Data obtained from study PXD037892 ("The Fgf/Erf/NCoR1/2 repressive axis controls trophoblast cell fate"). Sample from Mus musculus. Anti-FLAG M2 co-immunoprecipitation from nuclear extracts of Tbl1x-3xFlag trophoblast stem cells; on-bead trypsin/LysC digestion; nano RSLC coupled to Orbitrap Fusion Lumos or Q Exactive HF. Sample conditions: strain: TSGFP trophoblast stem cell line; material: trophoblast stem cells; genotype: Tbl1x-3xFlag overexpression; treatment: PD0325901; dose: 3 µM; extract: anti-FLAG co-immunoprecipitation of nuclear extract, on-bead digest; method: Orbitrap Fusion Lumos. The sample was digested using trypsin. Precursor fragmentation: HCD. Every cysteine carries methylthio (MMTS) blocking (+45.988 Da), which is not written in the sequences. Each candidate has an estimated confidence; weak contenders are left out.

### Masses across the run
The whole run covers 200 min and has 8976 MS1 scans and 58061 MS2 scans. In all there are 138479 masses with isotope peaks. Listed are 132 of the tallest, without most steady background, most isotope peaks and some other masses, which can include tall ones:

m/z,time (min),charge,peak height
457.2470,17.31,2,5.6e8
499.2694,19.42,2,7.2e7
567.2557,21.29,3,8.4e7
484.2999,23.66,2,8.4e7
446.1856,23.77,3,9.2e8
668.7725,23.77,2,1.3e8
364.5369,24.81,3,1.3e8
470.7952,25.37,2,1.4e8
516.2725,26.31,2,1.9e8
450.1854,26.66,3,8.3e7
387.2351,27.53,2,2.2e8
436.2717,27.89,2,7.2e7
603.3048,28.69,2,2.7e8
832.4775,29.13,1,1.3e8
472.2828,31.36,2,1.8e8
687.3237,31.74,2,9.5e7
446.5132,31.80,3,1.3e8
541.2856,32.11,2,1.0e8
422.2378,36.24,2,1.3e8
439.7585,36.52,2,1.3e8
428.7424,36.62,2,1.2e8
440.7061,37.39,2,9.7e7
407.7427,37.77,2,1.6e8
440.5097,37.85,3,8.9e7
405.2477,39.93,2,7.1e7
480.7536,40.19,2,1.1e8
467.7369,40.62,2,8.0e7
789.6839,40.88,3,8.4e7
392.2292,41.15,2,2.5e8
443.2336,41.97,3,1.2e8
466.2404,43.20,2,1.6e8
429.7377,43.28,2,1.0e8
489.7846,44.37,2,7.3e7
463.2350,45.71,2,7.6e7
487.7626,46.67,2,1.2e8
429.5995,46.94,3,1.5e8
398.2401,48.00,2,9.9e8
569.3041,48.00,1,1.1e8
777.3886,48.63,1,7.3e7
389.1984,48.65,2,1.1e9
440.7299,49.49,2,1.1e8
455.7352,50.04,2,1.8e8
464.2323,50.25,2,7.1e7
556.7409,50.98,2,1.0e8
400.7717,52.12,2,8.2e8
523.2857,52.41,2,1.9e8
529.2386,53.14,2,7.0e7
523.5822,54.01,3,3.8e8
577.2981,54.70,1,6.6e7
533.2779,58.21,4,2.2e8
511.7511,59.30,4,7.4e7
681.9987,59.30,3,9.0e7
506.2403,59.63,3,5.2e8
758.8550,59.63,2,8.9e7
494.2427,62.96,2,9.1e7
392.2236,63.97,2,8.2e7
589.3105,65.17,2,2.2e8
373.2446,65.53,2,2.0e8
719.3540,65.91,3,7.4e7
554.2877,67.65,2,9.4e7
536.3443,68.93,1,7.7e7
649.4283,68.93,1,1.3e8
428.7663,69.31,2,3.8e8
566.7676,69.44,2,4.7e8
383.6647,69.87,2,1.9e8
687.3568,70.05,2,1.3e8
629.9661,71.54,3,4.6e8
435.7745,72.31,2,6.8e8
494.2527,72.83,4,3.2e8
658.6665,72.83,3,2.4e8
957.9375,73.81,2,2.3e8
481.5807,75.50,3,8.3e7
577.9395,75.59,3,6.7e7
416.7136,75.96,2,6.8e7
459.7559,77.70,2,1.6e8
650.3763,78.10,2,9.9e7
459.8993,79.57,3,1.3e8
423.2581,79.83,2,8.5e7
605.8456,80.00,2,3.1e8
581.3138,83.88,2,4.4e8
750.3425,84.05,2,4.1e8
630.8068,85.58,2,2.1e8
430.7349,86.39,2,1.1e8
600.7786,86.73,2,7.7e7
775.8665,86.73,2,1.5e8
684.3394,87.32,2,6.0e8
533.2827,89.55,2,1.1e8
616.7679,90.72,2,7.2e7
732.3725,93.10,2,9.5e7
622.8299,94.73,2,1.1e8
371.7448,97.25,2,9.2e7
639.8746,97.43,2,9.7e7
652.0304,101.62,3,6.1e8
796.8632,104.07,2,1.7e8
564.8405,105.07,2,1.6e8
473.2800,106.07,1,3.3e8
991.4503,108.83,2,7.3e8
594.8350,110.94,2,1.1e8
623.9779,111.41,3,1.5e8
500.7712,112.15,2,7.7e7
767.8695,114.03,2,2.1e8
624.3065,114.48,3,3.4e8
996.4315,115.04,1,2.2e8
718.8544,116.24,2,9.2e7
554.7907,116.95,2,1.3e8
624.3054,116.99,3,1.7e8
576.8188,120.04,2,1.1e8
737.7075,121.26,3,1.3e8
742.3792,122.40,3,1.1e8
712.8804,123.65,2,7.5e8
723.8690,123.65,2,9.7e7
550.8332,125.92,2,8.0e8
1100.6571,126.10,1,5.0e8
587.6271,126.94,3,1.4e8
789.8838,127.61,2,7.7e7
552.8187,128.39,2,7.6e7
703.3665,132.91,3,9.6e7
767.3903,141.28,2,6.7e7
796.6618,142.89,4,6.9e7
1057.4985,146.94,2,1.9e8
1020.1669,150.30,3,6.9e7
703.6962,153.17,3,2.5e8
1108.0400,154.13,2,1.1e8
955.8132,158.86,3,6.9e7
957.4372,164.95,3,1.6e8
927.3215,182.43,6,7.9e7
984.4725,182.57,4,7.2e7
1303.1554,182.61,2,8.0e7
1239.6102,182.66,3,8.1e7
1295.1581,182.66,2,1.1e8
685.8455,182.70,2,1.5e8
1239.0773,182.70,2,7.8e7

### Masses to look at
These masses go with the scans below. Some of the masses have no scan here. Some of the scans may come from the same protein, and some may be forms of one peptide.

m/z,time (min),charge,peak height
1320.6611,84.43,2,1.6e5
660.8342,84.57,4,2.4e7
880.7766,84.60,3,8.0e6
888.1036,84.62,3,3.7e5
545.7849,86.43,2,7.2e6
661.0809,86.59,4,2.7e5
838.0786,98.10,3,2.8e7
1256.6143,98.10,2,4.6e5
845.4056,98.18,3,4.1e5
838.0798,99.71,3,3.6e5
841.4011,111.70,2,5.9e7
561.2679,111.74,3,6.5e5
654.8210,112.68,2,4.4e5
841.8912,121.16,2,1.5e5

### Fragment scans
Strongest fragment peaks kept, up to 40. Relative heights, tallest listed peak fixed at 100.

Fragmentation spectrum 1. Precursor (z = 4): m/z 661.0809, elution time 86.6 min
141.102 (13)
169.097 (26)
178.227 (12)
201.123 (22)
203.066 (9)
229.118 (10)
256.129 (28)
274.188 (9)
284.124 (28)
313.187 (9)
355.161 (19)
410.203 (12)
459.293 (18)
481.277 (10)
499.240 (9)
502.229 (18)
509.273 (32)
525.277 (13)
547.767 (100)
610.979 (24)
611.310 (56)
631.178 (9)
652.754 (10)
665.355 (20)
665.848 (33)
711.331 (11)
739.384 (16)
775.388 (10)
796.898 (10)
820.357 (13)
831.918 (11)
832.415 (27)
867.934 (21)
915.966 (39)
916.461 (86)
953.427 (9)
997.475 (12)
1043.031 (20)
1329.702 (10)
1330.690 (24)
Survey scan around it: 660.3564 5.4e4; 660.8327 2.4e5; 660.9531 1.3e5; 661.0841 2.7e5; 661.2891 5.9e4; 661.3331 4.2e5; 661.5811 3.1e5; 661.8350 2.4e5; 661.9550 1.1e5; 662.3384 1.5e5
Fragment ions: 916.461 is y17++ | 611.310 is y17+++ | 665.848 is y12++ | 509.273 is int. PASPGV | 256.129 is int. PAS | 284.124 is b3-H2O+ | 832.415 is y15++ | 169.097 is int. PA | 1330.690 is y12+ | 867.934 is y16++ | 1043.031 is y20++ | 355.161 is int. PAAD | 502.229 is int. PAADF | 459.293 is y4+ | 739.384 is y13++ | 141.102 is int. PA-CO | 410.203 is int. PASPG | 711.331 is b8+ | 796.898 is y14++ | 203.066 is b2+ | 313.187 is int. SKP
Sequence: DSVPASPGVPAADFPAETEQ[Deamidated]SKPSKK - 0.75; none of these - 0.25

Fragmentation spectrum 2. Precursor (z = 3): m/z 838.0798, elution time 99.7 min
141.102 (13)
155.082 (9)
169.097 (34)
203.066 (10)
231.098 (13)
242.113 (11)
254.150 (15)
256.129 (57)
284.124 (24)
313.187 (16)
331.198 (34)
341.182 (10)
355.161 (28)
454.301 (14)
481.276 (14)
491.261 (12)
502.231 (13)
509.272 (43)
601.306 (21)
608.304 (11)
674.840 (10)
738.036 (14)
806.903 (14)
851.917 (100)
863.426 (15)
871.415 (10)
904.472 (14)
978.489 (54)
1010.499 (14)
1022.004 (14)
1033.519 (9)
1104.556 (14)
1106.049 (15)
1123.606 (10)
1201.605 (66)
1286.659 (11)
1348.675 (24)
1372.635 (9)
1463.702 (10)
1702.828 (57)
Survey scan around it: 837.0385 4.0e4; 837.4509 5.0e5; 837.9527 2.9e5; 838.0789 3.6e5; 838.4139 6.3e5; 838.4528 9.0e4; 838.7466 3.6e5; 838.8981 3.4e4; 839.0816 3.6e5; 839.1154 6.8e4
Fragment ions: 851.917 is y16++ | 1201.605 is y11+ | 1702.828 is y16+ | 256.129 is int. PAS | 978.489 is b11+ | 509.272 is int. PASPGV | 331.198 is y3+ | 169.097 is int. PA | 355.161 is int. PAAD | 284.124 is b3-H2O+ | 1348.675 is y12+ | 601.306 is y11++ | 313.187 is y3-H2O+ | 254.150 is int. PGV | 1106.049 is y22++ | 1104.556 is y10+ | 1022.004 is y20++ | 904.472 is y8+ | 502.231 is int. PAADF | 141.102 is int. PA-CO | 231.098 is int. ET | 242.113 is int. SPG | 1463.702 is y13+ | 203.066 is b2+ | 341.182 is int. SPGV | 674.840 is y12++ | 155.082 is int. PG | 1033.519 is y9+
Sequence: DSVPASPGVPAADFPAETEQSKPSK - 0.99

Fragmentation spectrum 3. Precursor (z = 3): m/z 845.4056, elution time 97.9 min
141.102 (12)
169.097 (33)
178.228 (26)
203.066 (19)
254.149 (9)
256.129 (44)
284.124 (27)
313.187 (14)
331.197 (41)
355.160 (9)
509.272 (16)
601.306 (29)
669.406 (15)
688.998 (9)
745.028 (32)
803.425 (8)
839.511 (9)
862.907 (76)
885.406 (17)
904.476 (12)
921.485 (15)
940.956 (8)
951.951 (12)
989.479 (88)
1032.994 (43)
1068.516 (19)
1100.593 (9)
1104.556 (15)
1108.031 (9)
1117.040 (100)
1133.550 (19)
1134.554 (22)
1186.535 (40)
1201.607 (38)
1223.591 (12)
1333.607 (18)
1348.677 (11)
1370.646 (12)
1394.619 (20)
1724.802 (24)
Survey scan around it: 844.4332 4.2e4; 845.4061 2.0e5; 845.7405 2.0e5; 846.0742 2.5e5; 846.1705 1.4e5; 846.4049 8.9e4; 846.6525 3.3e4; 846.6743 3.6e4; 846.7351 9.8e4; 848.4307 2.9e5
Compared with scan 2, the neutral mass is about 21.98 Da heavier. The peaks in common include scan 2's b2+, y3+, y8+, y10+, y11+, y11++ and y12+. Shifted by that mass, divided by the ion's charge: scan 2's y16+ to 1724.802, y16++ to 862.907, y20++ to 1032.994, y22++ to 1117.040.
Fragment ions: 1117.040 is y22++ | 989.479 is y19++ | 862.907 is y16++ | 256.129 is int. PAS | 1032.994 is y20++ | 331.197 is y3+ | 1186.535 is b13+ | 1201.607 is y11+ | 169.097 is int. PA | 745.028 is y22+++ | 601.306 is y11++ | 284.124 is b3-H2O+ | 1724.802 is y16+ | 1068.516 is y21++ | 203.066 is b2+ | 1333.607 is b14+ | 509.272 is int. PASPGV | 1104.556 is y10+ | 313.187 is y3-H2O+ | 141.102 is int. PA-CO | 904.476 is y8+ | 1348.677 is y12+ | 254.149 is int. PGV | 1108.031 is y22-H2O++ | 940.956 is y18++ | 803.425 is y7+
Sequence: DSVPASPGVPAADFPAETEQSKPSK and a sodium ion in place of a proton (+21.982 Da), position not fixed by the fragments - 0.90

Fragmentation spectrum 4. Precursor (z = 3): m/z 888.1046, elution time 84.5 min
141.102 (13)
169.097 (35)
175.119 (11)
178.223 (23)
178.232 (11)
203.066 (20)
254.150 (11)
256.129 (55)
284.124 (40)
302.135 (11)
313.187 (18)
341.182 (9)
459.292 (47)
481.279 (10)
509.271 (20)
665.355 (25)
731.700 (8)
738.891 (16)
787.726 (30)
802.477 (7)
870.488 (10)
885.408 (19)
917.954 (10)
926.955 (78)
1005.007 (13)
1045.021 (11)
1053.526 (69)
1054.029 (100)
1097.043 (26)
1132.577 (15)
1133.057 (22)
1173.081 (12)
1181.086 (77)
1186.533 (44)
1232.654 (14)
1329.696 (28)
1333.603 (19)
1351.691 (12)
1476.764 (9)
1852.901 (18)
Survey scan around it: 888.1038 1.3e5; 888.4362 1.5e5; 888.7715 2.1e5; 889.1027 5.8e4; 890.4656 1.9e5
Fragment ions: 1054.029 is y20++ isotope | 926.955 is y17++ | 1181.086 is y23++ | 1053.526 is y20++ | 256.129 is int. PAS | 459.292 is y4+ | 1186.533 is b13+ | 284.124 is b3-H2O+ | 169.097 is int. PA | 787.726 is y23+++ | 1329.696 is y12+ | 1097.043 is y21++ | 665.355 is y12++ | 509.271 is int. PASPGV | 203.066 is b2+ | 1333.603 is b14+ | 1852.901 is y17+ | 313.187 is int. SKP | 738.891 is y13++ | 1232.654 is y11+ | 141.102 is int. PA-CO | 1005.007 is y19++ | 1045.021 is y20-NH3++ | 302.135 is b3+ | 254.150 is int. PGV | 917.954 is y17-H2O++ | 341.182 is int. SPGV | 1476.764 is y13+ | 802.477 is y7+
Sequence: DSVPASPGVPAADFPAETEQSKPSKK and a sodium ion in place of a proton (+21.982 Da), position not fixed by the fragments - 0.40; none of these - 0.60

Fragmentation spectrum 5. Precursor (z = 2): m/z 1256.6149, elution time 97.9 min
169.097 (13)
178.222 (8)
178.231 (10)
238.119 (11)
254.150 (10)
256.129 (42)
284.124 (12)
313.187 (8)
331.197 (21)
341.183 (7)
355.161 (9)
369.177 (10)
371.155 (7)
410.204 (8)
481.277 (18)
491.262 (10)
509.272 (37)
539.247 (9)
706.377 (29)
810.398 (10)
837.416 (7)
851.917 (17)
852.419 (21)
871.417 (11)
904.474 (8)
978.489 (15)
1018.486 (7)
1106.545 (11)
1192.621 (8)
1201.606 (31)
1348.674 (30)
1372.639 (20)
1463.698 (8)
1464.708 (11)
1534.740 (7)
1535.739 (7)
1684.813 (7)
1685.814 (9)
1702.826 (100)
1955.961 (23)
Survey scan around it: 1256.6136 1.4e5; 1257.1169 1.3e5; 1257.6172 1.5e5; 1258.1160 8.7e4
The same neutral mass as scan 2, at another charge, but 2 min earlier. Shared peaks include that scan's b11+, y3+, y8+, y11+, y12+, y13+, y16+ and y16++.
Fragment ions: 1702.826 is y16+ | 256.129 is int. PAS | 509.272 is int. PASPGV | 1201.606 is y11+ | 1348.674 is y12+ | 1955.961 is y19+ | 331.197 is y3+ | 852.419 is y16++ isotope | 851.917 is y16++ | 978.489 is b11+ | 169.097 is int. PA | 284.124 is b3-H2O+ | 1464.708 is y13+ isotope | 238.119 is int. PAS-H2O | 810.398 is b9+ | 254.150 is int. PGV | 539.247 is b6-H2O+ | 1685.814 is y16-NH3+ | 355.161 is int. PAAD | 410.204 is int. PASPG | 904.474 is y8+ | 313.187 is y3-H2O+ | 1463.698 is y13+ | 1684.813 is y16-H2O+ | 1535.739 is y14+ isotope | 341.183 is int. SPGV | 1534.740 is y14+
Sequence: DSVPASPGVPAADFPAETEQSKPSK - 0.90

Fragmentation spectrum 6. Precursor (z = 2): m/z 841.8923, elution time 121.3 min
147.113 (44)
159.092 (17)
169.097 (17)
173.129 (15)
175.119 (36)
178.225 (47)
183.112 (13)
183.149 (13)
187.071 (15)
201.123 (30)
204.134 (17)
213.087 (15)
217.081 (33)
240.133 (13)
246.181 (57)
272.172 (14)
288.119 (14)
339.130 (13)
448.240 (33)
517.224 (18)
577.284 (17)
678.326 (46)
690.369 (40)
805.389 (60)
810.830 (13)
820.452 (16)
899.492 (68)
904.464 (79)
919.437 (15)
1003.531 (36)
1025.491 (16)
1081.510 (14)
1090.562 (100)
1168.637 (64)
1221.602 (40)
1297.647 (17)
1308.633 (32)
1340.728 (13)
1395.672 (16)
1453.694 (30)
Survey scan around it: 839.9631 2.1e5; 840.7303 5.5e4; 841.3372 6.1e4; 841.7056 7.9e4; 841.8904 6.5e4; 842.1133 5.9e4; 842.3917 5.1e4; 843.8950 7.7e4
Fragment ions: 1090.562 is y10+ | 904.464 is y8+ | 805.389 is y7+ | 246.181 is y2+ | 147.113 is y1+ | 690.369 is y6+ | 1221.602 is y11+ | 1003.531 is y9+ | 217.081 is int. ES | 448.240 is y4+ | 1308.633 is y12+ | 577.284 is y5+ | 1395.672 is y13+ | 213.087 is b2-H2O+ | 187.071 is int. Q[Deamidated]G | 288.119 is b3+
Sequence: TQ[Deamidated]GSSMSVVDLESDVK - 0.95

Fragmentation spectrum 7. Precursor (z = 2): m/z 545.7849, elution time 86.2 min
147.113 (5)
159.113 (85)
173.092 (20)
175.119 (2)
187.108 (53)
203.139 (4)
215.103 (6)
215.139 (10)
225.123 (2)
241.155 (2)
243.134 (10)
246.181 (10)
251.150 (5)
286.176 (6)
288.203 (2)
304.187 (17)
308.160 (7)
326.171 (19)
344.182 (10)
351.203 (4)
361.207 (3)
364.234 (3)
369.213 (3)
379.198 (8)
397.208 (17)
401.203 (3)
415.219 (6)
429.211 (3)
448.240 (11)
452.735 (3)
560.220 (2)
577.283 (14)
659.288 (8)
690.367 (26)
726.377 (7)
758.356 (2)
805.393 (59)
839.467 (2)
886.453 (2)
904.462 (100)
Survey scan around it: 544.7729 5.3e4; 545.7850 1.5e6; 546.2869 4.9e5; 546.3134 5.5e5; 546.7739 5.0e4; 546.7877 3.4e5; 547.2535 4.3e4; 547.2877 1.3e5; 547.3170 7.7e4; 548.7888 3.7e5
Against scan 6, the neutral mass is about 592.21 Da lighter. The peaks in common include that scan's y1+, y2+, y4+, y5+, y6+, y7+ and y8+.
Fragment ions: 904.462 is y8+ | 159.113 is a2+ | 805.393 is y7+ | 187.108 is b2+ | 690.367 is y6+ | 577.283 is y5+ | 448.240 is y4+ | 246.181 is y2+ | 344.182 is y3-NH3+ | 215.139 is int. LE-CO | 243.134 is int. LE | 215.103 is int. VD | 286.176 is b3+ | 147.113 is y1+ | 401.203 is b4+ | 361.207 is y3+ | 452.735 is y8++ | 225.123 is int. LE-H2O | 886.453 is y8-H2O+
Sequence: SVVDLESDVK - 0.99

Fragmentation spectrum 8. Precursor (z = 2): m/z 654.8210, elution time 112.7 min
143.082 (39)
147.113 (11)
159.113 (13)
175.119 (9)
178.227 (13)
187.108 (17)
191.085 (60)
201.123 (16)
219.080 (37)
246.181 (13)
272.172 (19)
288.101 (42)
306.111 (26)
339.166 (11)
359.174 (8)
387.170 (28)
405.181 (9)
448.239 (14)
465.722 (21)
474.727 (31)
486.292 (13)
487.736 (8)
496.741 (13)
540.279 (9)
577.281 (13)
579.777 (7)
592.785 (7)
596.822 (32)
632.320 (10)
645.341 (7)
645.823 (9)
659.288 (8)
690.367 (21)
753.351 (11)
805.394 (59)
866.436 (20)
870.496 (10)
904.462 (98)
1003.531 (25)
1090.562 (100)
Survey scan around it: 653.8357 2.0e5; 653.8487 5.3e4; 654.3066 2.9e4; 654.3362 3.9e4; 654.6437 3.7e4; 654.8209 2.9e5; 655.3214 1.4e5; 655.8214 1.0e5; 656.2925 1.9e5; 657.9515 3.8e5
Relative to scan 7, the neutral mass is about 218.07 Da heavier. The peaks in common include scan 7's y1+, y2+, y4+, y5+, y6+, y7+ and y8+. Shifted by that mass: that scan's b2+ to 405.181 (b4+ here).
Fragment ions: 1090.562 is y10+ | 904.462 is y8+ | 191.085 is a2+ | 805.394 is y7+ | 288.101 is b3-H2O+ | 219.080 is b2+ | 387.170 is b4-H2O+ | 306.111 is b3+ | 1003.531 is y9+ | 690.367 is y6+ | 187.108 is int. SV | 448.239 is y4+ | 577.281 is y5+ | 159.113 is int. SV-CO | 246.181 is y2+ | 147.113 is y1+ | 405.181 is b4+
Sequence: SMSVVDLESDVK - 0.99

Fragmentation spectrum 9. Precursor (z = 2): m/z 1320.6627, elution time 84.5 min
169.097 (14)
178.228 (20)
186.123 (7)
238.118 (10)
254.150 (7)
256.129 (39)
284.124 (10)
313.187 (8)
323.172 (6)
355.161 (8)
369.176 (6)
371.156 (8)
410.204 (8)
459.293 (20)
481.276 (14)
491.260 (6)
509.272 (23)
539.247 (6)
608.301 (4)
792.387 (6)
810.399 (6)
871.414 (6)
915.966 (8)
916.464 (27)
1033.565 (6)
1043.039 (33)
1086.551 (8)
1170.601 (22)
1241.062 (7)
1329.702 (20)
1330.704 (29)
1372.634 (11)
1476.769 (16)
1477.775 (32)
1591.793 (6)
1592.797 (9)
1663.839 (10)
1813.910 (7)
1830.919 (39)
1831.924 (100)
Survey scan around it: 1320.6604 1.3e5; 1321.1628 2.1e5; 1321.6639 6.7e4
Compared with scan 2, the neutral mass is about 128.09 Da heavier. Moved by the same mass: scan 2's y3+ to 459.293 (y4+ here), y11+ to 1329.702 (y12+ here), y12+ to 1476.769 (y13+ here), y13+ to 1591.793 (y14+ here), y16+ to 1830.919 (y17+ here).
Fragment ions: 256.129 is int. PAS | 1830.919 is y17+ | 1330.704 is y12+ isotope | 509.272 is int. PASPGV | 1329.702 is y12+ | 459.293 is y4+ | 1476.769 is y13+ | 284.124 is b3-H2O+ | 238.118 is int. PAS-H2O | 1592.797 is y14+ isotope | 355.161 is int. PAAD | 410.204 is int. PASPG | 313.187 is int. SKP | 915.966 is y17++ | 254.150 is int. PGV | 1813.910 is y17-NH3+ | 810.399 is b9+ | 539.247 is b6-H2O+ | 1591.793 is y14+ | 792.387 is b9-H2O+
Sequence: DSVPASPGVPAADFPAETEQSKPSKK - 0.60; none of these - 0.40

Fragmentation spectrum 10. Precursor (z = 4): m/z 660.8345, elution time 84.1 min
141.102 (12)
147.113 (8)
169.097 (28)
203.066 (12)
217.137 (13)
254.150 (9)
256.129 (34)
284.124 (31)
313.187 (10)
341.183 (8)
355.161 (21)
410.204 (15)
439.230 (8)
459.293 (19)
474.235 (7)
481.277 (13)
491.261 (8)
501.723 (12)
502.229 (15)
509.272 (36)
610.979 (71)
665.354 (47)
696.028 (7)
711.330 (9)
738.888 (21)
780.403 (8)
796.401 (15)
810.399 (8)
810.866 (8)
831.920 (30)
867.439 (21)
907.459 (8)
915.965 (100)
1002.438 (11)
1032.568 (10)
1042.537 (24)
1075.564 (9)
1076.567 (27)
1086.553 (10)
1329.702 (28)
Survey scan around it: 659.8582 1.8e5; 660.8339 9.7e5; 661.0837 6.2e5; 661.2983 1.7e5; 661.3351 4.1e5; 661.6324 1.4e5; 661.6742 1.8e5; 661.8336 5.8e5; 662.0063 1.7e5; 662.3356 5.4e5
Relative to scan 2, the neutral mass is about 128.09 Da heavier. Shared peaks include scan 2's b2+. Moved by the same mass, divided by the ion's charge: scan 2's y3+ to 459.293 (y4+ here), y8+ to 1032.568 (y9+ here), y11+ to 1329.702 (y12+ here), y11++ to 665.354 (y12++ here), y12++ to 738.888 (y13++ here).
Fragment ions: 915.965 is y17++ | 610.979 is y17+++ | 665.354 is y12++ | 509.272 is int. PASPGV | 256.129 is int. PAS | 284.124 is b3-H2O+ | 831.920 is y15++ | 1329.702 is y12+ | 169.097 is int. PA | 1042.537 is y20++ | 355.161 is int. PAAD | 867.439 is y16++ | 738.888 is y13++ | 459.293 is y4+ | 410.204 is int. PASPG | 502.229 is int. PAADF | 796.401 is y14++ | 141.102 is int. PA-CO | 203.066 is b2+ | 1032.568 is y9+ | 313.187 is int. SKP | 711.330 is b8+ | 254.150 is int. PGV | 907.459 is b10+ | 341.183 is int. SPGV | 780.403 is y23+++ | 147.113 is y1+ | 810.399 is b9+
Sequence: DSVPASPGVPAADFPAETEQSKPSKK - 0.99

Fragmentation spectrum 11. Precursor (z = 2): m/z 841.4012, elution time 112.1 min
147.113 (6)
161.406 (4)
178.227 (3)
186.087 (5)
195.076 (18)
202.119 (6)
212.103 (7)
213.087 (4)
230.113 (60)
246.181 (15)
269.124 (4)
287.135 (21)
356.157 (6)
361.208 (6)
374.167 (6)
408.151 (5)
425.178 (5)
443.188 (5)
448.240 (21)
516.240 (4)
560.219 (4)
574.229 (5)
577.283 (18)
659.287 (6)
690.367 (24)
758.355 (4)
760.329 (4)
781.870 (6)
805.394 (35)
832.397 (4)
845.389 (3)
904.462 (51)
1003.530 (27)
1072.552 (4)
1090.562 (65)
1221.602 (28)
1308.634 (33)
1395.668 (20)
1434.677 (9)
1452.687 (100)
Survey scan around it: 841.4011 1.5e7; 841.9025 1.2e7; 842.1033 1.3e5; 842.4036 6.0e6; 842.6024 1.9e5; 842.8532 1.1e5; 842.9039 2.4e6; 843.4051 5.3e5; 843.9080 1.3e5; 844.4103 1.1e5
Relative to scan 6, this peptide measures about 0.98 Da lighter. Shared peaks include scan 6's y6+, y7+, y8+, y9+, y10+, y11+, y12+ and y13+. Shifted by that mass: that scan's b3+ to 287.135.
Fragment ions: 1452.687 is y14+ | 1090.562 is y10+ | 230.113 is b2+ | 904.462 is y8+ | 805.394 is y7+ | 1308.634 is y12+ | 1221.602 is y11+ | 1003.530 is y9+ | 690.367 is y6+ | 448.240 is y4+ | 287.135 is b3+ | 1395.668 is y13+ | 577.283 is y5+ | 246.181 is y2+ | 1434.677 is y14-H2O+ | 212.103 is b2-H2O+ | 374.167 is b4+ | 781.870 is y15-H2O++ | 202.119 is a2+ | 356.157 is b4-H2O+ | 147.113 is y1+ | 361.208 is y3+ | 443.188 is b5-H2O+ | 186.087 is int. QG | 574.229 is b6-H2O+ | 269.124 is b3-H2O+ | 760.329 is b8-H2O+ | 832.397 is prec-H2O++ | 1072.552 is y10-H2O+ | 213.087 is b2-NH3+
Sequence: TQGSSMSVVDLESDVK - 0.99

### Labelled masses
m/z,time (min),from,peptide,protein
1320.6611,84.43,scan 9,DSVPASPGVPAADFPAETEQSKPSKK (uncertain),"Top2a, if the peptide is right"
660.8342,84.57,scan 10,DSVPASPGVPAADFPAETEQSKPSKK,Top2a
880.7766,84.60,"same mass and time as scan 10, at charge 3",DSVPASPGVPAADFPAETEQSKPSKK,Top2a
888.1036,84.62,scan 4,"DSVPASPGVPAADFPAETEQSKPSKK plus a sodium ion in place of a proton (+21.982 Da), site not determined (only a guess)","Top2a, if the peptide is right"
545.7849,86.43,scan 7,SVVDLESDVK,Top2a
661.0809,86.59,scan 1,DSVPASPGVPAADFPAETEQ[Deamidated]SKPSKK (uncertain),"Top2a, if the peptide is right"
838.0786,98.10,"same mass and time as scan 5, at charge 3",DSVPASPGVPAADFPAETEQSKPSK,Top2a
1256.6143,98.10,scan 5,DSVPASPGVPAADFPAETEQSKPSK,Top2a
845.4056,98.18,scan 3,DSVPASPGVPAADFPAETEQSKPSK + a sodium ion in place of a proton (+21.982 Da) (site open),Top2a
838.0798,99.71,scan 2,DSVPASPGVPAADFPAETEQSKPSK,Top2a
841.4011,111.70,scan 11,TQGSSMSVVDLESDVK,Top2a
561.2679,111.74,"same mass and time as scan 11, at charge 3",TQGSSMSVVDLESDVK,Top2a
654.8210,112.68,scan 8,SMSVVDLESDVK,Top2a
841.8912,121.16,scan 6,TQ[Deamidated]GSSMSVVDLESDVK,Top2a

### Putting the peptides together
- Scans 2, 3, 5, 6, 7, 8, 10 and 11: 5 peptides of DNA topoisomerase 2-alpha (Top2a, Q01320). These scans cover residues 1367-1408 of its 1528 residues. Scans 1, 4 and 9 may belong here too.